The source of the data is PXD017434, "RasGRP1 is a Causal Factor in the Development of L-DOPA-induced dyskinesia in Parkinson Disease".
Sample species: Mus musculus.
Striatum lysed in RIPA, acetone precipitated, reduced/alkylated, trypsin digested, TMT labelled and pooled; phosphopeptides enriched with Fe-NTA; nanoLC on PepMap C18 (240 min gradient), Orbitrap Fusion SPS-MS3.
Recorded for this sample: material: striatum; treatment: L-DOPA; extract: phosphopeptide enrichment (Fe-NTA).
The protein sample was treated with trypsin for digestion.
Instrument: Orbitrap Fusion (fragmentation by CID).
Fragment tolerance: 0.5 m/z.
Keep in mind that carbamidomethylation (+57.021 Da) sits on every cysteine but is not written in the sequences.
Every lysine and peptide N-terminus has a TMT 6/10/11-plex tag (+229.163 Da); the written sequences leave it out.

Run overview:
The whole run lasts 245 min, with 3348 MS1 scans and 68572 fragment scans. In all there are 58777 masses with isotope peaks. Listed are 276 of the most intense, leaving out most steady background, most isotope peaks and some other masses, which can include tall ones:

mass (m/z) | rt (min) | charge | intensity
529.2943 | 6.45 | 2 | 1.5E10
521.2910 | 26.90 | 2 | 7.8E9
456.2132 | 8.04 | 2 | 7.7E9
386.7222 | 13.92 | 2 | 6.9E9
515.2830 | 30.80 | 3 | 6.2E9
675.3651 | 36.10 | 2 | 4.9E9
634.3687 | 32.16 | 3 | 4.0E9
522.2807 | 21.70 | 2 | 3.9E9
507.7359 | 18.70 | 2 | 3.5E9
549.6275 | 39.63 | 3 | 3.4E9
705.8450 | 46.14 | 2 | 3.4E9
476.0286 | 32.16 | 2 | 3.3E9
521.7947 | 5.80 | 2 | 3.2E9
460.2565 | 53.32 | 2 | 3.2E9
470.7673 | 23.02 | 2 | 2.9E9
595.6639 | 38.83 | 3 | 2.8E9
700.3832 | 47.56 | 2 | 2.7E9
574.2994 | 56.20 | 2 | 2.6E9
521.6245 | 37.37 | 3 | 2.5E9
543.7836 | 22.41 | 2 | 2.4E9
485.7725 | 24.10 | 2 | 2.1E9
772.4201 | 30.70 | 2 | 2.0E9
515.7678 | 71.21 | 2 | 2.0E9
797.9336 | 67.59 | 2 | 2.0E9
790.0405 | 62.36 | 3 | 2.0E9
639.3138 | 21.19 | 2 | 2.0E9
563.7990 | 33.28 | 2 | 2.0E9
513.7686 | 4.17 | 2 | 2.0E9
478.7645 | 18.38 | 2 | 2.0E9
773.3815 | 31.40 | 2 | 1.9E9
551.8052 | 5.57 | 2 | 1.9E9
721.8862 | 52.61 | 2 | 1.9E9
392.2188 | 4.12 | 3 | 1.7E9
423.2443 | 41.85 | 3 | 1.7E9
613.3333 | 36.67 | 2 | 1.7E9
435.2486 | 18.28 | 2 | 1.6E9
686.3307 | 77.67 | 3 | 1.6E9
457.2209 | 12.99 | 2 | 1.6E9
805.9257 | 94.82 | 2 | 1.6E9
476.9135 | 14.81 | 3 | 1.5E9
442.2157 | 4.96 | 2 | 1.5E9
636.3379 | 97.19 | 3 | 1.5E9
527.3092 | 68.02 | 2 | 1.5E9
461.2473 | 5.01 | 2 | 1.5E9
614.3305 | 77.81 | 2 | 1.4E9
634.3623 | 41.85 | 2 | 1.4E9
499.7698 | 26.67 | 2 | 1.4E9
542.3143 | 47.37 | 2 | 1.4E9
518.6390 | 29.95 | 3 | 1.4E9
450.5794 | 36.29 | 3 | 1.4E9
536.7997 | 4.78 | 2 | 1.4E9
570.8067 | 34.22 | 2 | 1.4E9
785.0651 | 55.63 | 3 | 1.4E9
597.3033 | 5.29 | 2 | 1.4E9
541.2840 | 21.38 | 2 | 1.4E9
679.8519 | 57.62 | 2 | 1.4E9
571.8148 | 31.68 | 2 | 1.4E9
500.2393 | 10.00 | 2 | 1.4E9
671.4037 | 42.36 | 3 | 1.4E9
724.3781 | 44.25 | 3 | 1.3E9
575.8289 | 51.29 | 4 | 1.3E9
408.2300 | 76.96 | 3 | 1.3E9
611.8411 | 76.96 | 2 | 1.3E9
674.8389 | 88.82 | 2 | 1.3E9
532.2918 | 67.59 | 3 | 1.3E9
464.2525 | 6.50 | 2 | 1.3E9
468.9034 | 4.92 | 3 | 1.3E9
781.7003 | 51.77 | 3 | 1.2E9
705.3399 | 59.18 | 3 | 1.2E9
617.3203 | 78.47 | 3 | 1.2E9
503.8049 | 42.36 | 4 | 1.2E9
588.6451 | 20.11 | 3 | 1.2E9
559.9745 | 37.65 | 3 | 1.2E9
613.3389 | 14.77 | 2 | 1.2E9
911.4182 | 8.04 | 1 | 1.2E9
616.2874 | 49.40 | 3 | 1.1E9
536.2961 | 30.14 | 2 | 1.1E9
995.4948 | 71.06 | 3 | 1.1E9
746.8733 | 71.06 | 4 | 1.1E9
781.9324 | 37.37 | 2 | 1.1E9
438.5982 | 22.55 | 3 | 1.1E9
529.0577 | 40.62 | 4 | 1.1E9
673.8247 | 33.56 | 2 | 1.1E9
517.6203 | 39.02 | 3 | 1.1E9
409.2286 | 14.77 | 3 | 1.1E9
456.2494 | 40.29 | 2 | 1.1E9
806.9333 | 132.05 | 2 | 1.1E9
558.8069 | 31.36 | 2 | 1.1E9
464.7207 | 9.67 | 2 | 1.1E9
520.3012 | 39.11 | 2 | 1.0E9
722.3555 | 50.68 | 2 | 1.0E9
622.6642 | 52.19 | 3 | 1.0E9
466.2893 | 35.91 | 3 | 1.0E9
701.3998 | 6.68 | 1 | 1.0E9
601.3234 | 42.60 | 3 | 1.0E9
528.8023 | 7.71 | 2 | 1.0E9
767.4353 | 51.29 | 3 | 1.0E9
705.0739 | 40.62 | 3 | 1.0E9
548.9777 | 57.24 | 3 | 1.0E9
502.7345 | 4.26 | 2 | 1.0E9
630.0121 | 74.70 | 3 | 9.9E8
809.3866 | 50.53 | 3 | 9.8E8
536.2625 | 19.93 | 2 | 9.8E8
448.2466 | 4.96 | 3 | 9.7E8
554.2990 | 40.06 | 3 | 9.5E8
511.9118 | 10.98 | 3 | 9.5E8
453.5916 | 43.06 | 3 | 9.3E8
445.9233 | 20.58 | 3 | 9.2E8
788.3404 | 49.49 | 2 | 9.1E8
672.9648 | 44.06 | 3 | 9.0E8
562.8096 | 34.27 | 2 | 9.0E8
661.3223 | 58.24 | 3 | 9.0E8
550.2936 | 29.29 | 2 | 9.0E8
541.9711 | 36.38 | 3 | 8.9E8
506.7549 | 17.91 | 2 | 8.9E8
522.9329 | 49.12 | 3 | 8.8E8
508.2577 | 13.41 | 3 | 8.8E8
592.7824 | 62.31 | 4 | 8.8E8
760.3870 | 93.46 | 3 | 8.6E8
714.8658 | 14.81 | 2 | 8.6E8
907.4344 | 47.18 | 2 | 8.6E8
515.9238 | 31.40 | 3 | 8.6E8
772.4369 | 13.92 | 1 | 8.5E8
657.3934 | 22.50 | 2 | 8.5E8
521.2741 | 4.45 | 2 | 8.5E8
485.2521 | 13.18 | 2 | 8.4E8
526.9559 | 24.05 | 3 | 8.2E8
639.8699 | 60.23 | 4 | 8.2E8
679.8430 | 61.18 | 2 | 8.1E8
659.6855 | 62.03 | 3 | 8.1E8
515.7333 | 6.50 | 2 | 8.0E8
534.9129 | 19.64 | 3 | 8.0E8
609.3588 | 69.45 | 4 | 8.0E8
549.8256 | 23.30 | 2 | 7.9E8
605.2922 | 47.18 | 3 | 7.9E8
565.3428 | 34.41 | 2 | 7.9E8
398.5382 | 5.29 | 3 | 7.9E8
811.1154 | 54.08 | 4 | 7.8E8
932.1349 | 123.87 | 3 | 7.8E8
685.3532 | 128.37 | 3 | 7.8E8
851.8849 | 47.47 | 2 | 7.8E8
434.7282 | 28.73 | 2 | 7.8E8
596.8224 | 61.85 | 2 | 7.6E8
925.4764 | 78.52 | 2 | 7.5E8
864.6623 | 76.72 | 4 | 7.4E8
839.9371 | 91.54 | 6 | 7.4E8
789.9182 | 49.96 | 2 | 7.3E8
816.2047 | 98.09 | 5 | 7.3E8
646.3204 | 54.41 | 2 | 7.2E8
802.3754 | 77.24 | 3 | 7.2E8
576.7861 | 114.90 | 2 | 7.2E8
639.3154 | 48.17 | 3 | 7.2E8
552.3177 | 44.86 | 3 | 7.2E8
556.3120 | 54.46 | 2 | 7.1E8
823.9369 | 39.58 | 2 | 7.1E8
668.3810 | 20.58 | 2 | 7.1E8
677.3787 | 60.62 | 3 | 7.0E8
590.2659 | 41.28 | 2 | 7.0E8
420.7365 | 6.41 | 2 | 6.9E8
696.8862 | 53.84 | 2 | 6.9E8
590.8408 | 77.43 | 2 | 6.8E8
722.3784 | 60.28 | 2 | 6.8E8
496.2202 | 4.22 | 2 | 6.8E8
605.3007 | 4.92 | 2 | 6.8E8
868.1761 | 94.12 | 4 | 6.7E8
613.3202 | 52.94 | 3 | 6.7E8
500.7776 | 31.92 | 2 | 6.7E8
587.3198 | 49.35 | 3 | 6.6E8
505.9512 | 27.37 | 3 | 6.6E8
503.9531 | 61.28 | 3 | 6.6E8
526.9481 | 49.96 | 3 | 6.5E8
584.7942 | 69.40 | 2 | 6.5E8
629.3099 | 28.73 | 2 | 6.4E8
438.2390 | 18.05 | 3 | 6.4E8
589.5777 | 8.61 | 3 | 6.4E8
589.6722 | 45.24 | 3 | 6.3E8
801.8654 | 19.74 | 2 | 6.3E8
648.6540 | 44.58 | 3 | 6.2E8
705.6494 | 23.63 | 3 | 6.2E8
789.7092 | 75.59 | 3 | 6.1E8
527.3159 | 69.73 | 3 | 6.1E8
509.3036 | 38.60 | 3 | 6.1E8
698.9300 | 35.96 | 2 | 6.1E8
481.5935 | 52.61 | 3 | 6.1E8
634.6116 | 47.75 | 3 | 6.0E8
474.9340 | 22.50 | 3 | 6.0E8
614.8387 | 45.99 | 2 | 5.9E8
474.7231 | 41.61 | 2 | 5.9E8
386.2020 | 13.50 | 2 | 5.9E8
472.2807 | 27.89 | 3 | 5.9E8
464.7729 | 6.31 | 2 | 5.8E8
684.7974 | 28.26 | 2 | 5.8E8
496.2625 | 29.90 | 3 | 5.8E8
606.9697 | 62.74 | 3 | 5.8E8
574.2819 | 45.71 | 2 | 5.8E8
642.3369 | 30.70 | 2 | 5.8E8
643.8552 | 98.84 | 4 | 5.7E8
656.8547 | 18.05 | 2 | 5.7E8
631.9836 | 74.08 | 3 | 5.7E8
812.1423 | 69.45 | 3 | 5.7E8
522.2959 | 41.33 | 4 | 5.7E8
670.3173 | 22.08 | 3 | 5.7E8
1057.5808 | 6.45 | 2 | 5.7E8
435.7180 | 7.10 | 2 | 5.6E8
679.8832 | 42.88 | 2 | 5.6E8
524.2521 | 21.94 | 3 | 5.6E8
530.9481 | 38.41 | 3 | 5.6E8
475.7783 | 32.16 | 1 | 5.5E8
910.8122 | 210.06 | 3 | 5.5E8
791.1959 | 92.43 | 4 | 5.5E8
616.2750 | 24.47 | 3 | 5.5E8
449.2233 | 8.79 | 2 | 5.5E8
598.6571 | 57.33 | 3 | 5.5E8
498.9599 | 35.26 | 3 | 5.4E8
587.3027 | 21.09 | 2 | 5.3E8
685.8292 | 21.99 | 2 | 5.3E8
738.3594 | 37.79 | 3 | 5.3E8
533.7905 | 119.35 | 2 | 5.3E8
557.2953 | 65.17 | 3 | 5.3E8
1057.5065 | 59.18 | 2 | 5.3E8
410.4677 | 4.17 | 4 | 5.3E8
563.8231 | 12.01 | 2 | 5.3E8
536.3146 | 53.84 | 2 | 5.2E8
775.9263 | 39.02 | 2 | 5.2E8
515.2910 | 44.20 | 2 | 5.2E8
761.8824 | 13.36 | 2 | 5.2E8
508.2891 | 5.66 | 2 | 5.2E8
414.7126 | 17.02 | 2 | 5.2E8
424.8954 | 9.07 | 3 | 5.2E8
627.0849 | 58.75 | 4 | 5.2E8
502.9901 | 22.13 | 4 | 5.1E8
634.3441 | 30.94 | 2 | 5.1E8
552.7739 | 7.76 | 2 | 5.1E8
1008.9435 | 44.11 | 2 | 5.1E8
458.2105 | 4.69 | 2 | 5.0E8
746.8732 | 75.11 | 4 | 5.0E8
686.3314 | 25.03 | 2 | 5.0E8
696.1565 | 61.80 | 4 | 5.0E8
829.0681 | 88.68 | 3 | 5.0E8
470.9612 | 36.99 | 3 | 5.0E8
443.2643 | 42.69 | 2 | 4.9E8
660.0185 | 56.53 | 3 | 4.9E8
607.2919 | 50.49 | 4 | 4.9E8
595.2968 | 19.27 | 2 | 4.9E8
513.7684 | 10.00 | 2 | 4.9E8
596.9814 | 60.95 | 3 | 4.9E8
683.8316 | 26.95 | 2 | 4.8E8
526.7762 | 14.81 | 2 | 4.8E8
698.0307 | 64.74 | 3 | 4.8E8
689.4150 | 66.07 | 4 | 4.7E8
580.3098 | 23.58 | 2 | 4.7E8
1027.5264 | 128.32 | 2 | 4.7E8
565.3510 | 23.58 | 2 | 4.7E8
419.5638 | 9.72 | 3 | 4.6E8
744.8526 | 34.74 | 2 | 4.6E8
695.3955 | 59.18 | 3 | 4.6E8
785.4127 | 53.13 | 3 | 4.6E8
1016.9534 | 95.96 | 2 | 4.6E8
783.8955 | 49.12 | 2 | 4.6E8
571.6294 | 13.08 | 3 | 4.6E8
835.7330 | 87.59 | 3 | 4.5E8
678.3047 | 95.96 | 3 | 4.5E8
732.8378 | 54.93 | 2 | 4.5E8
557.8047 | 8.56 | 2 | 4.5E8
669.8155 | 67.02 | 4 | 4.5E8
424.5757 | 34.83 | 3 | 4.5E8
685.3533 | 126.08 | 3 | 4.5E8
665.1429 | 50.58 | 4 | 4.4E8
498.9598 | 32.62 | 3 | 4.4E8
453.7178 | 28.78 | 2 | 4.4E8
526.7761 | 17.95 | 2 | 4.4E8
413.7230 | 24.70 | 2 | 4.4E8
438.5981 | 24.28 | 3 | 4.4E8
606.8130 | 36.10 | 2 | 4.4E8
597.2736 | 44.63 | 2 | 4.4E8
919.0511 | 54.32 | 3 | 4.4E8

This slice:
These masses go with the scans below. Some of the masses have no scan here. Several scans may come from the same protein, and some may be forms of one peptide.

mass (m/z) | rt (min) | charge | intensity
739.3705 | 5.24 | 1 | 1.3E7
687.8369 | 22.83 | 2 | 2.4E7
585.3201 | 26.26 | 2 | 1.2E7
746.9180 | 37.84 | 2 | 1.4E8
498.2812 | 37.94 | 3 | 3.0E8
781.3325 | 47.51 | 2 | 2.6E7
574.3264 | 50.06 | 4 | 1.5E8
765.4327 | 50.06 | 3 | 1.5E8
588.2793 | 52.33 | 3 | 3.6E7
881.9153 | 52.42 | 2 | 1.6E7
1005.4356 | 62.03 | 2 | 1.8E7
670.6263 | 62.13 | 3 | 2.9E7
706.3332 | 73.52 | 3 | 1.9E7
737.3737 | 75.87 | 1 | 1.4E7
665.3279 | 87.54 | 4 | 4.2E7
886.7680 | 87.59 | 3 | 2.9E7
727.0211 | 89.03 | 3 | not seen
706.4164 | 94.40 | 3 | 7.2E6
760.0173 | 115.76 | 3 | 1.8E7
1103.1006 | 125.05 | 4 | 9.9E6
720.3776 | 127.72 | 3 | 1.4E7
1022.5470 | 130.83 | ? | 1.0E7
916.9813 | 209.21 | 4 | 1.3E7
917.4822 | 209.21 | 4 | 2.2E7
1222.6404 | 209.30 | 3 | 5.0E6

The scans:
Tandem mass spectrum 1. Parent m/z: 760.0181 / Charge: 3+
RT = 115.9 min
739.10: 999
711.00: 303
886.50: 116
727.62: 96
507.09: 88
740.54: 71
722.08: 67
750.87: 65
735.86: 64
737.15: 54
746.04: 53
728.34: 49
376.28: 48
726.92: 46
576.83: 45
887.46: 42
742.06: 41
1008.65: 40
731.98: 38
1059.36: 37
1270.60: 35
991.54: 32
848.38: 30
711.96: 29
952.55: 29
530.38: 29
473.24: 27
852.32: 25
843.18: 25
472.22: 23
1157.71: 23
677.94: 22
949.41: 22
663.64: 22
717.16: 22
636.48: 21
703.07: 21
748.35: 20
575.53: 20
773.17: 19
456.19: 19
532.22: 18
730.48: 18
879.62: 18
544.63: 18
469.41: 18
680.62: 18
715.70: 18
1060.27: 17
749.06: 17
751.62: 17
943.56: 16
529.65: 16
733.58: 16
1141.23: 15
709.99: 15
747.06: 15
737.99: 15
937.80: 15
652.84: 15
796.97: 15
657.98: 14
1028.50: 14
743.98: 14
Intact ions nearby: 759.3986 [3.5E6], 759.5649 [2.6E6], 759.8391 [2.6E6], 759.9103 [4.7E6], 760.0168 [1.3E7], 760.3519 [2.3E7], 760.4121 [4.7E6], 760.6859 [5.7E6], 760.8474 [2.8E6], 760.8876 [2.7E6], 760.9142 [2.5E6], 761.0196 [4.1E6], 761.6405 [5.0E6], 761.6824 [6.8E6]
First choice: DVEM[+15.9949]GNS[+79.9663]VIEENEMK [0.90]
Protein: Excitatory amino acid transporter 1 (Slc1a3, P56564)
Labelled peaks: [(376.28, "y1"), (507.09, "y2"), (636.48, "y3"), (727.62, "precursor-H3PO4^3"), (886.50, "b13^2"), (991.54, "y6-NH3"), (1008.65, "y6"), (1270.60, "b9")]

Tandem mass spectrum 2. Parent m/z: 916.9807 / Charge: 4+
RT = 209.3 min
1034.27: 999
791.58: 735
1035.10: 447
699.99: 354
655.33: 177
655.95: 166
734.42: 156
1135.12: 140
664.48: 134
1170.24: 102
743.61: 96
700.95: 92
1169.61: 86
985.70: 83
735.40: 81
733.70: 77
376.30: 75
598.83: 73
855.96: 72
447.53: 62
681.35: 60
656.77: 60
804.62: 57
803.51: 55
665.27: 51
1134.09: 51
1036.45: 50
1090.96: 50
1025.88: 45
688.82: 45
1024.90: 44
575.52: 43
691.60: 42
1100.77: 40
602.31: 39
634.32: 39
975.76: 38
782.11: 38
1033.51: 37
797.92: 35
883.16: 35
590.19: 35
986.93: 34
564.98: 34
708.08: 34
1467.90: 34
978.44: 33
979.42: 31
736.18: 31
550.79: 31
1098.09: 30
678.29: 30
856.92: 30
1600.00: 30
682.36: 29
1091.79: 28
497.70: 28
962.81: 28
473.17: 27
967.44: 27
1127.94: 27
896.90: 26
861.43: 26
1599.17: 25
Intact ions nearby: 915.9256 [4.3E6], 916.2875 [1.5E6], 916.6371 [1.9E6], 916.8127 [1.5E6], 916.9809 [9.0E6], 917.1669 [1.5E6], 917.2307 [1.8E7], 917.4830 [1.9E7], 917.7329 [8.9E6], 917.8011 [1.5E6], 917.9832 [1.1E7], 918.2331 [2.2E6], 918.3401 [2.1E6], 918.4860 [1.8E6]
First choice: VAPLATTEDSLASIPFIDEPTS[+79.9663]PSIDLQAK [0.95]
Protein: Rho GTPase-activating protein 23 (Arhgap23, Q69ZH9)
Labelled peaks: [(376.30, "y1"), (575.52, "y3"), (634.32, "y9^2"), (664.48, "b11^2 or b5-NH3"), (681.35, "b5"), (682.36, "b5 M+1"), (699.99, "b12^2"), (743.61, "b13^2"), (797.92, "y12^2"), (803.51, "y5"), (985.70, "y15^2 or y7-H2O"), (1034.27, "y16^2"), (1134.09, "y18^2"), (1169.61, "y19^2 or y9-H3PO4"), (1467.90, "b13-H2O")]

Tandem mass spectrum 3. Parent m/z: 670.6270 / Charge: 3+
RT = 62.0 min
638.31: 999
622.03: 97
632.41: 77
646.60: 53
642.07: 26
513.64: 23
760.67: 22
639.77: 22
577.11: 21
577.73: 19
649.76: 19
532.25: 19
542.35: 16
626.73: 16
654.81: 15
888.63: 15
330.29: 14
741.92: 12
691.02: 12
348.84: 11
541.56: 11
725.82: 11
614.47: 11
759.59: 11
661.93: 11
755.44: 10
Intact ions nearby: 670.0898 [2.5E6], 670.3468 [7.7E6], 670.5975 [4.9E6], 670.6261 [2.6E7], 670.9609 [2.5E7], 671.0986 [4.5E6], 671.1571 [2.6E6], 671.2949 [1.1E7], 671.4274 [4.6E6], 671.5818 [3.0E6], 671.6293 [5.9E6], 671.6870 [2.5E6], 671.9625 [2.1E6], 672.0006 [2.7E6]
First choice: AEDS[+79.9663]SEGHEEEVLGGR [0.60] / AEDSS[+79.9663]EGHEEEVLGGR [0.30]
Localization is not certain.
Protein: Receptor-type tyrosine-protein phosphatase-like N (Ptprn, Q60673)
Labelled peaks (best match): [(513.64, "y9^2"), (577.11, "b9-H3PO4^2"), (638.31, "precursor-H3PO4^3"), (642.07, "b10-H3PO4^2")]

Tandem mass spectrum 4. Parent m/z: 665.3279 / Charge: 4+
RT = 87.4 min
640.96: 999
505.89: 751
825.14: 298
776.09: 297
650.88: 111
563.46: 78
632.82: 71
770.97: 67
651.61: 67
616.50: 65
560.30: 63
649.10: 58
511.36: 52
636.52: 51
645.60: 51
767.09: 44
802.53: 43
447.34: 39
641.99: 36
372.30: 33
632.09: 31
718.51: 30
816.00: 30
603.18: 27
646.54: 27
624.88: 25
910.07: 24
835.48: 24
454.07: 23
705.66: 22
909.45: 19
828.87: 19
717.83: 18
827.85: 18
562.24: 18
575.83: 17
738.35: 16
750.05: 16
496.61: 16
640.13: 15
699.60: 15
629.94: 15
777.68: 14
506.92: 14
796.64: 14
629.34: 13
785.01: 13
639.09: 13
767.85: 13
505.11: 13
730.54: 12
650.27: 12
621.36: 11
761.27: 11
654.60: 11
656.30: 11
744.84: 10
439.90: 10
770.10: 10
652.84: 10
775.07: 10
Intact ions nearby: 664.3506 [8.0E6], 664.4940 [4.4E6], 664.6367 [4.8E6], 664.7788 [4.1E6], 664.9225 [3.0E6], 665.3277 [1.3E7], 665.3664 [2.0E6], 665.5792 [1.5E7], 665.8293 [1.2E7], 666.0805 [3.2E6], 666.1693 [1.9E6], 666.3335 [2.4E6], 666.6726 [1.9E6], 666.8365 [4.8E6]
First choice: S[+79.9663]KSYDEGLDDYREDAK [0.50] / SKS[+79.9663]YDEGLDDYREDAK [0.45]
Localization is not certain.
Protein: Rho GTPase-activating protein 21 (Arhgap21, Q6DFV3)
Labelled peaks (best match): [(372.30, "b3-H3PO4^2"), (447.34, "y2"), (454.07, "b4-H3PO4^2"), (505.89, "y6^2"), (511.36, "b5-H3PO4^2"), (640.96, "precursor-H3PO4^4"), (650.88, "b12-H2O^3"), (718.51, "b9-H3PO4^2"), (776.09, "b10-H3PO4^2"), (825.14, "b10^2")]

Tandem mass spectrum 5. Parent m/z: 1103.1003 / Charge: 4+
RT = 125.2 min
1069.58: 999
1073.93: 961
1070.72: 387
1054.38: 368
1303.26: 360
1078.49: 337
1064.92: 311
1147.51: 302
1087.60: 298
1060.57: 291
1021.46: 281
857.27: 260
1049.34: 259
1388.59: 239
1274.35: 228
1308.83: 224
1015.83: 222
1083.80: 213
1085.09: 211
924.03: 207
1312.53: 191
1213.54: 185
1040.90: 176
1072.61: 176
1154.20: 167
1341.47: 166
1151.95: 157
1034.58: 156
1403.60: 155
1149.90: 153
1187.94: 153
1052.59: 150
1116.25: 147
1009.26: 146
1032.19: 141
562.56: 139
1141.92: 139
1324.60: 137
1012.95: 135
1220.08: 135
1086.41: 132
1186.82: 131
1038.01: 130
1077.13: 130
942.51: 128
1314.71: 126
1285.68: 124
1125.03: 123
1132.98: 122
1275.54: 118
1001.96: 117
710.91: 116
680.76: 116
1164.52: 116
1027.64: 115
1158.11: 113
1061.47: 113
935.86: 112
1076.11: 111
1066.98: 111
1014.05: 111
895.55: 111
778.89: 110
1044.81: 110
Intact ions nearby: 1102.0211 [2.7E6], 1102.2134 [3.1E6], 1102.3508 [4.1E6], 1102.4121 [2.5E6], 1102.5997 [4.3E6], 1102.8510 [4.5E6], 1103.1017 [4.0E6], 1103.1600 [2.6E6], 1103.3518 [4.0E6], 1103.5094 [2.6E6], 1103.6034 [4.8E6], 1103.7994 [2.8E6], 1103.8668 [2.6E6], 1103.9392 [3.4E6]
First choice: no peptide assigned

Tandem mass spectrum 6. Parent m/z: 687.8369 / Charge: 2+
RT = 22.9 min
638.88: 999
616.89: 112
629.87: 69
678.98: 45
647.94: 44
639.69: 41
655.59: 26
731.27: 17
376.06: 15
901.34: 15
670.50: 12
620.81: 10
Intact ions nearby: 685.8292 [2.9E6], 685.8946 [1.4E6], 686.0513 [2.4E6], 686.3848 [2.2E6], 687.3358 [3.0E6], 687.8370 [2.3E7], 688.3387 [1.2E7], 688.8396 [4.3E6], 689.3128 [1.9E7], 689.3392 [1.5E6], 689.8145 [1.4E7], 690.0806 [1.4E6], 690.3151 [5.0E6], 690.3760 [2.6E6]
First choice: GGGGSGETS[+79.9663]K [0.40] / GGGGSGET[+79.9663]SK [0.20]
Localization is not certain.
Protein: Formin-2 (Fmn2, Q9JL04), if the peptide is right
Labelled peaks (best match): [(638.88, "precursor-H3PO4^2"), (678.98, "precursor-H2O^2"), (731.27, "b7"), (901.34, "b9-H3PO4")]

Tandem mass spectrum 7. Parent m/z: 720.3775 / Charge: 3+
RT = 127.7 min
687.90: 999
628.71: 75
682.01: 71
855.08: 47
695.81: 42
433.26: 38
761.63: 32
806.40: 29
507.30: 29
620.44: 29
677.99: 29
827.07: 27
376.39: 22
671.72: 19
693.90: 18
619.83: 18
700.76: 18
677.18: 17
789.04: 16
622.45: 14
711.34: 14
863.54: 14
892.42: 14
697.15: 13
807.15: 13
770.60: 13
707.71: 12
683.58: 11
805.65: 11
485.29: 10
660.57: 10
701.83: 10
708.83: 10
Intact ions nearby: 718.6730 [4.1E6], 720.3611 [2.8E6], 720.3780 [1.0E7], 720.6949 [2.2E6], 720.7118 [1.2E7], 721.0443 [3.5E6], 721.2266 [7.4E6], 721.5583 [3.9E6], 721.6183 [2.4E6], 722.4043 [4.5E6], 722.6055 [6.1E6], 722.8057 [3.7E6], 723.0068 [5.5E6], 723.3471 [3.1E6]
First choice: SVS[+79.9663]QERLEDSVLMK [0.55] / S[+79.9663]VSQERLEDSVLMK [0.40]
Localization is not certain.
Protein: Rho GTPase-activating protein 21 (Arhgap21, Q6DFV3)
Labelled peaks (best match): [(376.39, "y1"), (507.30, "y2"), (620.44, "y3"), (687.90, "precursor-H3PO4^3"), (806.40, "y5"), (827.07, "b12^2")]

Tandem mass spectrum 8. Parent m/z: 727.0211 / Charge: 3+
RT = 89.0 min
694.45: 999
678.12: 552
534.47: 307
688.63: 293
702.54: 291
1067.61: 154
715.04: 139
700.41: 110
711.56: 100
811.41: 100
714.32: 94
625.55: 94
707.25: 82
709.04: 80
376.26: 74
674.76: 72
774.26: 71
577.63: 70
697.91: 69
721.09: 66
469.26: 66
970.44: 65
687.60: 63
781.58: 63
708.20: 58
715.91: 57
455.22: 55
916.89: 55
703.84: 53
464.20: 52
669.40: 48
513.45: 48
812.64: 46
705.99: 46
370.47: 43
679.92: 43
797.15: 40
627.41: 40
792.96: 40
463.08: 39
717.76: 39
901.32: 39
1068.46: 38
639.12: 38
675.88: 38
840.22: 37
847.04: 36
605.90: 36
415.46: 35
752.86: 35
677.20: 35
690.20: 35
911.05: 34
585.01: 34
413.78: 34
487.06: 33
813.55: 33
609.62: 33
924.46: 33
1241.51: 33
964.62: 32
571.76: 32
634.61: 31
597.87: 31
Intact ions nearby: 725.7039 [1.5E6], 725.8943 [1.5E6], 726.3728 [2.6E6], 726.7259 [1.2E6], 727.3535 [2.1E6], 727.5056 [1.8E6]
First choice: S[+79.9663]ASQGALTSPPVSFNNHR [0.45] / SAS[+79.9663]QGALTSPPVSFNNHR [0.45]
Localization is not certain.
Protein: Rho GTPase-activating protein 21 (Arhgap21, Q6DFV3)
Labelled peaks (best match): [(534.47, "y9^2"), (669.40, "y5-H2O"), (694.45, "precursor-H3PO4^3"), (697.91, "b13-H3PO4^2"), (711.56, "y13-H2O^2"), (811.41, "b6"), (924.46, "b7"), (970.44, "y8"), (1067.61, "y9"), (1068.46, "y9 M+1")]

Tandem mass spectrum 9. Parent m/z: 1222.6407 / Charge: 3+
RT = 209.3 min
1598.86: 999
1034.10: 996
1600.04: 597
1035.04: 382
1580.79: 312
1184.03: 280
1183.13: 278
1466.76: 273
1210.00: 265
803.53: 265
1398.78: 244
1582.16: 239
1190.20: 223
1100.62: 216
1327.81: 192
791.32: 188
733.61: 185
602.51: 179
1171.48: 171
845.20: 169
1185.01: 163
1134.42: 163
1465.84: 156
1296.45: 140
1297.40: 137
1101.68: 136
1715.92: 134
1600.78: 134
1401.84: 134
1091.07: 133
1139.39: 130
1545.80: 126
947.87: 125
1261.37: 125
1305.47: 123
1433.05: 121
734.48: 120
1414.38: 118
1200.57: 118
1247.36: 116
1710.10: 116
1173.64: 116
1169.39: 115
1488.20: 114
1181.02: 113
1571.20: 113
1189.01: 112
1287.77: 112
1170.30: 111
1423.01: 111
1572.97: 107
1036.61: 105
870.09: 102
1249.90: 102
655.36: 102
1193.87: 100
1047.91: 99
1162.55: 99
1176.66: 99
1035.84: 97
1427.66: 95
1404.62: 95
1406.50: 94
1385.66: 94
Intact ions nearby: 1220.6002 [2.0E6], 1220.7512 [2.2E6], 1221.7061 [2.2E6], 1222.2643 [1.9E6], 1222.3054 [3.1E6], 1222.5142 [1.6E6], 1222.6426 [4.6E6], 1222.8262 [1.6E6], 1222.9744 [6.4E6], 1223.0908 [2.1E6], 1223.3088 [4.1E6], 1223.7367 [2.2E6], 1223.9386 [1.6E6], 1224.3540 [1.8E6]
First choice: VAPLATTEDSLASIPFIDEPTS[+79.9663]PSIDLQAK with an M+1 precursor [0.55] / VAPLATTEDSLASIPFIDEPTSPS[+79.9663]IDLQAK with an M+1 precursor [0.25]
Localization is not certain.
Protein: Rho GTPase-activating protein 23 (Arhgap23, Q69ZH9)
Labelled peaks (best match): [(733.61, "y11^2"), (803.53, "y5"), (1034.10, "y16^2"), (1100.62, "y8 or b19^2"), (1134.42, "y18^2"), (1327.81, "b11"), (1398.78, "b12"), (1465.84, "y11"), (1545.80, "b27^2"), (1598.86, "b14"), (1600.04, "b14 M+1"), (1600.78, "b28-H2O^2")]

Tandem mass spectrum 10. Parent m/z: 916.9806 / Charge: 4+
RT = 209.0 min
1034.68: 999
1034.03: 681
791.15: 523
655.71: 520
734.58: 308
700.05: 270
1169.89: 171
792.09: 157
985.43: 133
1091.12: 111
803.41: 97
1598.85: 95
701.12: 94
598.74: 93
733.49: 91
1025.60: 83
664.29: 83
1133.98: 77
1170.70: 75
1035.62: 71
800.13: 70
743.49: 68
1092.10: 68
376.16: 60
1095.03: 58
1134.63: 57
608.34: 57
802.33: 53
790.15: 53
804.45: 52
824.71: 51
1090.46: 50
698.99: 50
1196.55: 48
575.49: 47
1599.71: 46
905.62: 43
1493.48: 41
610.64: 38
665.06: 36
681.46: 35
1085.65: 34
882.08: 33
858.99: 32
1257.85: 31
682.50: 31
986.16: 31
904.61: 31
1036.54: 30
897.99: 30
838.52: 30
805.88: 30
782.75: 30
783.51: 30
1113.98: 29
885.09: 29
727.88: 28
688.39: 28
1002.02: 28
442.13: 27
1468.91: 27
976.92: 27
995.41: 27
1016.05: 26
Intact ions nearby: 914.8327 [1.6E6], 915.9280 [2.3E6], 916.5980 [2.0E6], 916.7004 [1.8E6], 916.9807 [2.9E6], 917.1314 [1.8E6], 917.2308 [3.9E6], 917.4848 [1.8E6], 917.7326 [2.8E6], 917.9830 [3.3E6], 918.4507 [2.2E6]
The same precursor as scan 2 and at about the same time. The peaks in common include that scan's b5, b12^2, y1, y3, y5, y16^2 and y18^2.
First choice: VAPLATTEDSLASIPFIDEPTS[+79.9663]PSIDLQAK [0.70] / VAPLATTEDSLASIPFIDEPTSPS[+79.9663]IDLQAK [0.10] / VAPLATTEDSLASIPFIDEPT[+79.9663]SPSIDLQAK [0.10]
Localization is not certain.
Protein: Rho GTPase-activating protein 23 (Arhgap23, Q69ZH9)
Labelled peaks (best match): [(376.16, "y1"), (575.49, "y3"), (664.29, "b11^2 or b5-NH3"), (681.46, "b5"), (688.39, "y4"), (700.05, "b12^2"), (733.49, "y11^2"), (803.41, "y5"), (804.45, "y5 M+1"), (1034.03, "y16^2"), (1090.46, "y17^2"), (1133.98, "y18^2"), (1169.89, "y19^2"), (1196.55, "b10-H2O"), (1598.85, "b14"), (1599.71, "b14 M+1")]

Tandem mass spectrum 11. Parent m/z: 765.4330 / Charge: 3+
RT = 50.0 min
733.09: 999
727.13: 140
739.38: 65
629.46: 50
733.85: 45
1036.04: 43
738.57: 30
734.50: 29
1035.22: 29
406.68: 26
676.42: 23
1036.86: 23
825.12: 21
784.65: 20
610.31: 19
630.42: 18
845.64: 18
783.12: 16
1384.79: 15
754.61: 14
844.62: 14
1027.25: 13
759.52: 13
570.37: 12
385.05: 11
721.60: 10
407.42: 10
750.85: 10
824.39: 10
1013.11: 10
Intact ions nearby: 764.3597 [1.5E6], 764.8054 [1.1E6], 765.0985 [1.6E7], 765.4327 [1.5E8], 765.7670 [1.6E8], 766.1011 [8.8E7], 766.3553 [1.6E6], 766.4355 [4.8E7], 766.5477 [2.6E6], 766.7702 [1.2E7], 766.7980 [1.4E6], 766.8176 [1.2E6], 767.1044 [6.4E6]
First choice: KRS[+79.9663]PTENVNTPVGK [0.95]
Protein: MAP kinase-activating death domain protein (Madd, Q80U28)
Labelled peaks: [(406.68, "b3-H3PO4^2"), (629.46, "y4"), (630.42, "y4 M+1"), (676.42, "b7^2"), (727.13, "y12-H3PO4^2"), (733.09, "precursor-H3PO4^3"), (1384.79, "y11")]

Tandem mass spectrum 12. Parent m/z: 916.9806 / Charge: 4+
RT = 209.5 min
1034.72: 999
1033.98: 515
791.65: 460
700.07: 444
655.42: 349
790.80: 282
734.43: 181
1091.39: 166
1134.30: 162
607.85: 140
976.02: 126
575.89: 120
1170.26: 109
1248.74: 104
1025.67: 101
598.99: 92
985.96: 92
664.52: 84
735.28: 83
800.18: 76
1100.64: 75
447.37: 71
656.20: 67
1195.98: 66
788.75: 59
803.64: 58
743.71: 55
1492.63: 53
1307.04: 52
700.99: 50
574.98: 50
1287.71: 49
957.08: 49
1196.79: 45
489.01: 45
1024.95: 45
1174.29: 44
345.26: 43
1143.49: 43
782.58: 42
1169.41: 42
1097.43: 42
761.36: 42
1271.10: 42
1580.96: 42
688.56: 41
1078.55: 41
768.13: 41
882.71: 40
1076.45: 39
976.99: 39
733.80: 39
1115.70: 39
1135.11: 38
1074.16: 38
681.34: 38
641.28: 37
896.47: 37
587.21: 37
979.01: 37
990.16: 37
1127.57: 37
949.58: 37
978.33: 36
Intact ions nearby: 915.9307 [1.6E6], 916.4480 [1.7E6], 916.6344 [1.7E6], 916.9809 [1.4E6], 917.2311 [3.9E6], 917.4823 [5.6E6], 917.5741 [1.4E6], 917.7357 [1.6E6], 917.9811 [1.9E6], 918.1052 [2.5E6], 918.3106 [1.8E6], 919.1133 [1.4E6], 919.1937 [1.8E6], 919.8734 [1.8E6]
The same precursor as scan 2 and at about the same time. The peaks in common include scan 2's b5, b12^2, y5, y16^2 and y18^2.
First choice: VAPLATTEDSLASIPFIDEPTS[+79.9663]PSIDLQAK [0.70] / VAPLATTEDSLASIPFIDEPT[+79.9663]SPSIDLQAK [0.10] / VAPLATTEDSLASIPFIDEPTSPS[+79.9663]IDLQAK [0.05]
Localization is not certain.
Protein: Rho GTPase-activating protein 23 (Arhgap23, Q69ZH9)
Labelled peaks (best match): [(447.37, "y2"), (607.85, "b10^2"), (664.52, "b11^2 or b5-NH3"), (681.34, "b5"), (688.56, "y4"), (700.07, "b12^2"), (782.58, "b6"), (803.64, "y5"), (985.96, "y15^2"), (1033.98, "y16^2"), (1127.57, "b9"), (1134.30, "y18^2"), (1580.96, "b14-H2O")]

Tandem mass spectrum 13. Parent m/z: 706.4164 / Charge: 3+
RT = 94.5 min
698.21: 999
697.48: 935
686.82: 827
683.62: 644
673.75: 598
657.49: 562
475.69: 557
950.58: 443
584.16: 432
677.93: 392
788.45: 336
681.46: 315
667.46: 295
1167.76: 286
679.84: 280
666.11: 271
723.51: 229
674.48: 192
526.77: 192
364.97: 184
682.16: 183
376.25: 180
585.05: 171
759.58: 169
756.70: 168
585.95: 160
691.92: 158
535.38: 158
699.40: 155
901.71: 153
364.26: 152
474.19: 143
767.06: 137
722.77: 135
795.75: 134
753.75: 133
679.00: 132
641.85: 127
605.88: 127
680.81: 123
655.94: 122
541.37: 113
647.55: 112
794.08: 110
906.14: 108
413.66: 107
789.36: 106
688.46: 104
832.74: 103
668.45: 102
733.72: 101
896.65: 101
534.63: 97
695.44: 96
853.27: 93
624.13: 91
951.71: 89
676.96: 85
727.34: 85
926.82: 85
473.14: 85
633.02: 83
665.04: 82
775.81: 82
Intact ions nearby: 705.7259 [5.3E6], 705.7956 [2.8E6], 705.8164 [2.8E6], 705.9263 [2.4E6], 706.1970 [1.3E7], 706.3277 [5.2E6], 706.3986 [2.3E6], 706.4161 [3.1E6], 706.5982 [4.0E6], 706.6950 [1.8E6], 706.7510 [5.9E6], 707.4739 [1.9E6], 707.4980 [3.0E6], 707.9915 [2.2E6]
First choice: SNS[+79.9663]LKVPPPPVSK [0.65] / S[+79.9663]NSLKVPPPPVSK [0.30]
Localization is not certain.
Protein: Rho GTPase-activating protein 21 (Arhgap21, Q6DFV3)
Labelled peaks (best match): [(376.25, "y1"), (475.69, "y7^2"), (584.16, "b7-H3PO4^2 or b6^2"), (633.02, "b7^2"), (673.75, "precursor-H3PO4^3"), (681.46, "b8^2"), (756.70, "y5"), (950.58, "y7"), (951.71, "y7 M+1"), (1167.76, "b6")]

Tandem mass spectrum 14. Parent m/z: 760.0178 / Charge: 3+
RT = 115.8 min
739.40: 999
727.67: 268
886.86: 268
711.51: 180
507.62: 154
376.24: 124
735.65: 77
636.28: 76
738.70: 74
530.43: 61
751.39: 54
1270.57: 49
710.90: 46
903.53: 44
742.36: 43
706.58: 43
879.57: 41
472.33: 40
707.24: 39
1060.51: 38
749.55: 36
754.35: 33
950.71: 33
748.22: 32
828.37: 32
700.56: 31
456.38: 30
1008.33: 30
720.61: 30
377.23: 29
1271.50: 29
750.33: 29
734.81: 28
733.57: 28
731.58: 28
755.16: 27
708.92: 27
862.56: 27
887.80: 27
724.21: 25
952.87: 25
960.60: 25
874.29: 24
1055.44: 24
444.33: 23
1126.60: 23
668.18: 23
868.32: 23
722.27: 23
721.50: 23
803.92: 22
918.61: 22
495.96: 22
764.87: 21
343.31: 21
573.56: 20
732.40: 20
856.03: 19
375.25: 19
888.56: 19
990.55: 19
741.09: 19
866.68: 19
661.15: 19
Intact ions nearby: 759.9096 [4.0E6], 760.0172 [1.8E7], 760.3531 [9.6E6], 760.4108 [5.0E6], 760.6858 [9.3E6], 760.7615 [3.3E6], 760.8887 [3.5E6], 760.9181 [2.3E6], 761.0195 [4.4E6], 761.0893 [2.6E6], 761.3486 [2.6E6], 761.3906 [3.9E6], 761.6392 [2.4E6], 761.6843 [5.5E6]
Same precursor as scan 1 and at about the same time. Recurring here: scan 1's b9, b13^2, y1 and y3.
First choice: DVEM[+15.9949]GNS[+79.9663]VIEENEMK [0.99]
Protein: Excitatory amino acid transporter 1 (Slc1a3, P56564)
Labelled peaks: [(376.24, "y1"), (377.23, "y1 M+1"), (444.33, "b2"), (507.62, "y2"), (636.28, "y3"), (727.67, "precursor-H3PO4^3"), (751.39, "y10^2"), (764.87, "b11^2"), (879.57, "y5"), (886.86, "b13^2"), (1270.57, "b9"), (1271.50, "b9 M+1")]

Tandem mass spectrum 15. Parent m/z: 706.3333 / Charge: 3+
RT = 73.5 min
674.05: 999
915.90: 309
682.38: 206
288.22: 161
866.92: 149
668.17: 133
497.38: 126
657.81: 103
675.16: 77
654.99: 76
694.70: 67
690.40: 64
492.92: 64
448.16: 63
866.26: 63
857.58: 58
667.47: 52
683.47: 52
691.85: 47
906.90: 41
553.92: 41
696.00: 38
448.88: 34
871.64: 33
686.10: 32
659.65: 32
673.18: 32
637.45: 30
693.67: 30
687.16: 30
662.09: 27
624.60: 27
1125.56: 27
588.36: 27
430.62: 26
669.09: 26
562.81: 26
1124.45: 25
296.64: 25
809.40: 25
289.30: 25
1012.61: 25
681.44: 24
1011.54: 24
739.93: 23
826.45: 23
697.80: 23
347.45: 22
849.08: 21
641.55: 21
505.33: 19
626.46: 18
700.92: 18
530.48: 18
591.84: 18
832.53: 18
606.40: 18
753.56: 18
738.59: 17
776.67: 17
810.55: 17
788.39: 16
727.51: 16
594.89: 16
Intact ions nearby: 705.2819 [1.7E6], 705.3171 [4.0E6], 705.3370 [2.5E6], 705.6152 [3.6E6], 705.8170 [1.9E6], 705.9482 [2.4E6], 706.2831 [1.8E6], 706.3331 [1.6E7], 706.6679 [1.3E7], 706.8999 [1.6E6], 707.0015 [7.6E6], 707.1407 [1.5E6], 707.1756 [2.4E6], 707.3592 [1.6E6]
First choice: RHS[+79.9663]TSDLSDATFSDIR [0.45] / RHST[+79.9663]SDLSDATFSDIR [0.35] / RHSTS[+79.9663]DLSDATFSDIR [0.20]
Localization is not certain.
Protein: Rho GTPase-activating protein 23 (Arhgap23, Q69ZH9)
Labelled peaks (best match): [(288.22, "y2"), (296.64, "b3-H3PO4^2"), (347.45, "b4-H3PO4^2"), (448.16, "b6-H3PO4^2"), (497.38, "b6^2 or y9-H2O^2"), (562.81, "y10^2"), (637.45, "y5"), (641.55, "b10-H3PO4^2"), (674.05, "precursor-H3PO4^3"), (691.85, "b11-H3PO4^2"), (809.40, "y7"), (810.55, "y7 M+1"), (915.90, "b14^2"), (1011.54, "y9"), (1124.45, "y10")]

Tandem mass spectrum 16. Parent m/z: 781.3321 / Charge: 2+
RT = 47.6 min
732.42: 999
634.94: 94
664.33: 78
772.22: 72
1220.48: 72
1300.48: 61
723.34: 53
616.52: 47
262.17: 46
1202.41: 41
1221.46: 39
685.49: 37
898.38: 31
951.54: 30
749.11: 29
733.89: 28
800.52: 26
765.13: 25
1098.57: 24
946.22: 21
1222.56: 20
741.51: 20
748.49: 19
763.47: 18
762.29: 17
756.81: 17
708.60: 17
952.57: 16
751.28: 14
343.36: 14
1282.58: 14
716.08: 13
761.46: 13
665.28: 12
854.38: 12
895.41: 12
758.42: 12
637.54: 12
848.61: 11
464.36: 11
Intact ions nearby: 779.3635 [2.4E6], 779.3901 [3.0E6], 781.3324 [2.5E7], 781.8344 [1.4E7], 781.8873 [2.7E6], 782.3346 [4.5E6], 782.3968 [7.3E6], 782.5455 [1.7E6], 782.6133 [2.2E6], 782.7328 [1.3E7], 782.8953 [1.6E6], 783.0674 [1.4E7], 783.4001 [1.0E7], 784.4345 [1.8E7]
First choice: LASDS[+79.9663]DAESDSR [0.98]
Protein: MAP kinase-activating death domain protein (Madd, Q80U28)
Labelled peaks: [(262.17, "y2"), (616.52, "b4"), (664.33, "y6"), (665.28, "y6 M+1"), (685.49, "b5-H3PO4"), (732.42, "precursor-H3PO4^2"), (800.52, "b6-H3PO4"), (898.38, "b6"), (946.22, "y8"), (951.54, "b7-H2O"), (952.57, "b7-H2O M+1"), (1098.57, "b8"), (1300.48, "b10")]

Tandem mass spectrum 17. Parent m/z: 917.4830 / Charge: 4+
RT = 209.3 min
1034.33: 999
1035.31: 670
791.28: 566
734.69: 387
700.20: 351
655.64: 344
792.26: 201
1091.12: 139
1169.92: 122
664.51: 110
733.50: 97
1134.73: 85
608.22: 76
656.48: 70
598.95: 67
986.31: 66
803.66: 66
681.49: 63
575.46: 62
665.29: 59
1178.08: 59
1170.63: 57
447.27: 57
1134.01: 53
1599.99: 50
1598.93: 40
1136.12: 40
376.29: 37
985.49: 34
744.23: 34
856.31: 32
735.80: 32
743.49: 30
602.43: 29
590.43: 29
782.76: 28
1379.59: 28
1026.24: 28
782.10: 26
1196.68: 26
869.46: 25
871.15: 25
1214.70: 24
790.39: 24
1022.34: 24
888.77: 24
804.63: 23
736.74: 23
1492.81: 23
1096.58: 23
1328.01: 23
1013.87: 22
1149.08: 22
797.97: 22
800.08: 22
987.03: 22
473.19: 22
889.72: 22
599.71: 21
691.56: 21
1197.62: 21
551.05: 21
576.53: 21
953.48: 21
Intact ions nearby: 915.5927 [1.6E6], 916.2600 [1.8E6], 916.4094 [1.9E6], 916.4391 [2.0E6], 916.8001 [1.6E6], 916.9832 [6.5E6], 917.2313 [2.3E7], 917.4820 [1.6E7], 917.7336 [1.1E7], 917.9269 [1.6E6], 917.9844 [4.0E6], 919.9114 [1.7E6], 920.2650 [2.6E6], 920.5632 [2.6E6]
First choice: VAPLATTEDSLASIPFIDEPTS[+79.9663]PSIDLQAK with an M+2 precursor [0.70] / VAPLATTEDSLASIPFIDEPT[+79.9663]SPSIDLQAK with an M+2 precursor [0.10] / VAPLATTEDSLASIPFIDEPTSPS[+79.9663]IDLQAK with an M+2 precursor [0.10]
Localization is not certain.
Protein: Rho GTPase-activating protein 23 (Arhgap23, Q69ZH9)
Labelled peaks (best match): [(376.29, "y1"), (447.27, "y2"), (575.46, "y3"), (576.53, "y3 M+1"), (664.51, "b11^2 or b5-NH3"), (681.49, "b5"), (700.20, "b12^2"), (733.50, "y11^2"), (797.97, "y12^2"), (803.66, "y5"), (804.63, "y5 M+1"), (1034.33, "y16^2"), (1169.92, "y19^2"), (1196.68, "b10-H2O"), (1197.62, "b10-H2O M+1"), (1214.70, "b10"), (1492.81, "y25^2"), (1598.93, "b14"), (1599.99, "b14 M+1")]

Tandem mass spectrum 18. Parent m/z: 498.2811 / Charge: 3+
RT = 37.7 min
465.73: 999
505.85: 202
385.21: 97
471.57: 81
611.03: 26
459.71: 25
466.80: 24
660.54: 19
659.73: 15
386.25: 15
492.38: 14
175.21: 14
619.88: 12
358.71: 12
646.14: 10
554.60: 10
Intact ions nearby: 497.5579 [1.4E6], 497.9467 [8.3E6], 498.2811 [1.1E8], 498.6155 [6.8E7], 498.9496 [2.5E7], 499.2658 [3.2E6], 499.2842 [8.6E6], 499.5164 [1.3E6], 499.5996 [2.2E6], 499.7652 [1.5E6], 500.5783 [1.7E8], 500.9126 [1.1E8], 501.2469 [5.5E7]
First choice: EKPAGS[+79.9663]PIR [0.99]
Protein: MAP kinase-activating death domain protein (Madd, Q80U28)
Labelled peaks: [(385.21, "y3"), (386.25, "y3 M+1"), (465.73, "precursor-H3PO4^3"), (471.57, "b5^2"), (505.85, "b6-H3PO4^2"), (611.03, "b8-H3PO4^2")]

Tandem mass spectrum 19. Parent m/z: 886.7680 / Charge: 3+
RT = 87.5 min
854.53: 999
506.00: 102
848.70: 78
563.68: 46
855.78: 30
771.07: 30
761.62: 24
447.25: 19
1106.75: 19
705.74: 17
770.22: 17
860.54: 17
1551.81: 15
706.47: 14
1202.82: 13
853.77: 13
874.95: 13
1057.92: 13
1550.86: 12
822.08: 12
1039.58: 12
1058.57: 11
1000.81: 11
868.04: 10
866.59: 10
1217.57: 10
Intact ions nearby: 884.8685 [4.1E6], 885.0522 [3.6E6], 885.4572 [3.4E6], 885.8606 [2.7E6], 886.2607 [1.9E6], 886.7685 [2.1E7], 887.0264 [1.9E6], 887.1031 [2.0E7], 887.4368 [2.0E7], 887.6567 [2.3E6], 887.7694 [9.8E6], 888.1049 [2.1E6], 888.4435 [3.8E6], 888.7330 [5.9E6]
First choice: SKS[+79.9663]YDEGLDDYREDAK [0.45] / S[+79.9663]KSYDEGLDDYREDAK [0.30] / SKSY[+79.9663]DEGLDDYREDAK [0.10]
Localization is not certain.
Protein: Rho GTPase-activating protein 21 (Arhgap21, Q6DFV3)
Labelled peaks (best match): [(506.00, "y6^2"), (563.68, "y7^2"), (854.53, "precursor-H3PO4^3"), (1550.86, "b10-H3PO4"), (1551.81, "b10-H3PO4 M+1")]

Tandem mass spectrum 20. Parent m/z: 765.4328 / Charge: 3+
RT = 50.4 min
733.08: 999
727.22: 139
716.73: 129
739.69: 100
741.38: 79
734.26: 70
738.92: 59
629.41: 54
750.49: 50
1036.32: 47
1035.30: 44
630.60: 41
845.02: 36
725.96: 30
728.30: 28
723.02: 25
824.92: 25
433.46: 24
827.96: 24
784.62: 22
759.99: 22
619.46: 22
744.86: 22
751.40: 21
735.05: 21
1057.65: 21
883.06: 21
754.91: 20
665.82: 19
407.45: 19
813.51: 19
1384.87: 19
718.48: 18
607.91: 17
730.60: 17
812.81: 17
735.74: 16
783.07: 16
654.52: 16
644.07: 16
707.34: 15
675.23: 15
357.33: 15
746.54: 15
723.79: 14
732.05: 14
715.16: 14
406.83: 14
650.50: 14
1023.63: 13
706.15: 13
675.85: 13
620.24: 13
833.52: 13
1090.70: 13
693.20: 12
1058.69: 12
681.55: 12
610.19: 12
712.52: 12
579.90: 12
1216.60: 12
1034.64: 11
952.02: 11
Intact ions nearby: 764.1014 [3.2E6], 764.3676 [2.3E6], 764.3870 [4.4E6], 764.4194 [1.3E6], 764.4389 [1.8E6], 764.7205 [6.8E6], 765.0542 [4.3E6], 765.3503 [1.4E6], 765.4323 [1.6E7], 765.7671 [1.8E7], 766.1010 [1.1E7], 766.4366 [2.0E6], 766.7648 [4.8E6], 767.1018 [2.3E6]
First choice: KRS[+79.9663]PTENVNTPVGK [0.95]
Protein: MAP kinase-activating death domain protein (Madd, Q80U28)
Labelled peaks: [(433.46, "y2"), (619.46, "b6^2"), (629.41, "y4"), (716.73, "b8-H2O^2"), (725.96, "b8^2"), (727.22, "y12-H3PO4^2"), (733.08, "precursor-H3PO4^3"), (784.62, "b10-H3PO4^2"), (1057.65, "y8"), (1058.69, "y8 M+1")]

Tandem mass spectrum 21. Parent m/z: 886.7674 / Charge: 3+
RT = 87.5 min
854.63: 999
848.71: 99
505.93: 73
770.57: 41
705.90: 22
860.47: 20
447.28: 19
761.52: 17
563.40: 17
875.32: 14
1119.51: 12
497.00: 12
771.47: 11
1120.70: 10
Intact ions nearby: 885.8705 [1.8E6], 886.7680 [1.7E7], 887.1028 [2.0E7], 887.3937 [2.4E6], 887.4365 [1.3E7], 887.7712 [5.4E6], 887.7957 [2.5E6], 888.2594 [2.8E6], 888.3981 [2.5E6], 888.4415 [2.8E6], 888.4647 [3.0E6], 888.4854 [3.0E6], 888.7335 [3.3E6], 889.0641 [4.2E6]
First choice: SKS[+79.9663]YDEGLDDYREDAK [0.40] / S[+79.9663]KSYDEGLDDYREDAK [0.25] / SKSY[+79.9663]DEGLDDYREDAK [0.25]
Localization is not certain.
Protein: Rho GTPase-activating protein 21 (Arhgap21, Q6DFV3)
Labelled peaks (best match): [(447.28, "y2"), (505.93, "y6^2"), (705.90, "y10^2"), (770.57, "y11^2"), (1119.51, "b5"), (1120.70, "b5 M+1")]

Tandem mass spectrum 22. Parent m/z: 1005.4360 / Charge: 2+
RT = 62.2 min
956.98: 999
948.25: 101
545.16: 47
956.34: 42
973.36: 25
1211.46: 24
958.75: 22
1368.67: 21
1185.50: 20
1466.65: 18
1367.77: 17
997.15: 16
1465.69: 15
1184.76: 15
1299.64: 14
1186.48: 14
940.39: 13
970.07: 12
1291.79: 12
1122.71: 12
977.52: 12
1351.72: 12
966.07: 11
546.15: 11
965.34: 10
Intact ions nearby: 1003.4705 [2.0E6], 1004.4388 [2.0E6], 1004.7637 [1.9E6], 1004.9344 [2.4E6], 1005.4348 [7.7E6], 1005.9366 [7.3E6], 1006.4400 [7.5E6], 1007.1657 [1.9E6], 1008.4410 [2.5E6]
First choice: AEDSS[+79.9663]EGHEEEVLGGR [0.40] / AEDS[+79.9663]SEGHEEEVLGGR [0.20]
Localization is not certain.
Protein: Receptor-type tyrosine-protein phosphatase-like N (Ptprn, Q60673), if the peptide is right
Labelled peaks (best match): [(545.16, "b3"), (546.15, "b3 M+1"), (1211.46, "y11")]

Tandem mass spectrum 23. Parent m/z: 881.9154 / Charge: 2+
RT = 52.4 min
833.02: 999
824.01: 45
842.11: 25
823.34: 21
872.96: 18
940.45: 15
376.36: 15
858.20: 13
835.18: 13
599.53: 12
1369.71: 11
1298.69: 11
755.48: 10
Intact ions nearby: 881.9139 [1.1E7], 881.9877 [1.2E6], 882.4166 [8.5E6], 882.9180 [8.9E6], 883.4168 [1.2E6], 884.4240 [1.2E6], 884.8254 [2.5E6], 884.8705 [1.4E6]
First choice: HYS[+79.9663]QDCSSIK [0.90]
Protein: Rho GTPase-activating protein 23 (Arhgap23, Q69ZH9)
Labelled peaks: [(376.36, "y1"), (599.53, "b3-H3PO4"), (823.34, "y5"), (833.02, "precursor-H3PO4^2"), (940.45, "b5"), (1298.69, "y9-H3PO4")]

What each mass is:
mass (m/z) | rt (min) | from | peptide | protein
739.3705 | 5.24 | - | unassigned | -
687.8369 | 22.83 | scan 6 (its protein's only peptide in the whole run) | GGGGSGETS[+79.9663]K (only a guess) | Fmn2, if the peptide is right (rests on one peptide)
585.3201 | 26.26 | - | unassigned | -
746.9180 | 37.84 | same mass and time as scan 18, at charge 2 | EKPAGS[+79.9663]PIR | Madd
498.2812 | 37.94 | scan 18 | EKPAGS[+79.9663]PIR | Madd
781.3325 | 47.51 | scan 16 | LASDS[+79.9663]DAESDSR | Madd
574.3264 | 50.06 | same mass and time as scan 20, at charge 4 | KRS[+79.9663]PTENVNTPVGK | Madd
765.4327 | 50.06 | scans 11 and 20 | KRS[+79.9663]PTENVNTPVGK | Madd
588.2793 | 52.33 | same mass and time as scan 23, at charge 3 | HYS[+79.9663]QDCSSIK | Arhgap23
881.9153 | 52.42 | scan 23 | HYS[+79.9663]QDCSSIK | Arhgap23
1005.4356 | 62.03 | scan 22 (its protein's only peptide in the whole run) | AEDSS[+79.9663]EGHEEEVLGGR (only a guess) | Ptprn, if the peptide is right (rests on one peptide)
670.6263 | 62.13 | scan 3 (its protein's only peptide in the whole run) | AEDS[+79.9663]SEGHEEEVLGGR (site uncertain) | Ptprn (rests on one peptide)
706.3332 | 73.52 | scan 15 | RHS[+79.9663]TSDLSDATFSDIR (site uncertain) | Arhgap23
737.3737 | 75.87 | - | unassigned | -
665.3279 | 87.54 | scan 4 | S[+79.9663]KSYDEGLDDYREDAK (site uncertain) | Arhgap21
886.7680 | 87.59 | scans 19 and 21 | SKS[+79.9663]YDEGLDDYREDAK (site uncertain) | Arhgap21
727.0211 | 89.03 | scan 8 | S[+79.9663]ASQGALTSPPVSFNNHR (site uncertain) | Arhgap21
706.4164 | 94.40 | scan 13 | SNS[+79.9663]LKVPPPPVSK (site uncertain) | Arhgap21
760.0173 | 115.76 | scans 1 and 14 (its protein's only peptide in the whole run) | DVEM[+15.9949]GNS[+79.9663]VIEENEMK | Slc1a3 (rests on one peptide)
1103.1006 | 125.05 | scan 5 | unassigned | -
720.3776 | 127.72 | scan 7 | SVS[+79.9663]QERLEDSVLMK (site uncertain) | Arhgap21
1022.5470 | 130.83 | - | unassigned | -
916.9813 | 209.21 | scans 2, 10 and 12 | VAPLATTEDSLASIPFIDEPTS[+79.9663]PSIDLQAK | Arhgap23
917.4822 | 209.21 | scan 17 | VAPLATTEDSLASIPFIDEPTS[+79.9663]PSIDLQAK with an M+2 precursor (site uncertain) | Arhgap23
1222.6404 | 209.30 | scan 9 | VAPLATTEDSLASIPFIDEPTS[+79.9663]PSIDLQAK with an M+1 precursor (site uncertain) | Arhgap23

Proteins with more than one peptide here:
- Scans 2, 9, 10, 12, 15, 17 and 23: 3 peptides of Rho GTPase-activating protein 23 (Arhgap23, Q69ZH9). These scans cover residues 529-558, 592-601 and 671-686 of its 1483 residues.
- Scans 4, 7, 8, 13, 19 and 21: 4 peptides of Rho GTPase-activating protein 21 (Arhgap21, Q6DFV3). These scans cover residues 452-465, 470-487, 617-629 and 873-888 of its 1945 residues.
- Scans 11, 16, 18 and 20: 3 peptides of MAP kinase-activating death domain protein (Madd, Q80U28). These scans cover residues 815-826, 1056-1069 and 1261-1269 of its 1577 residues.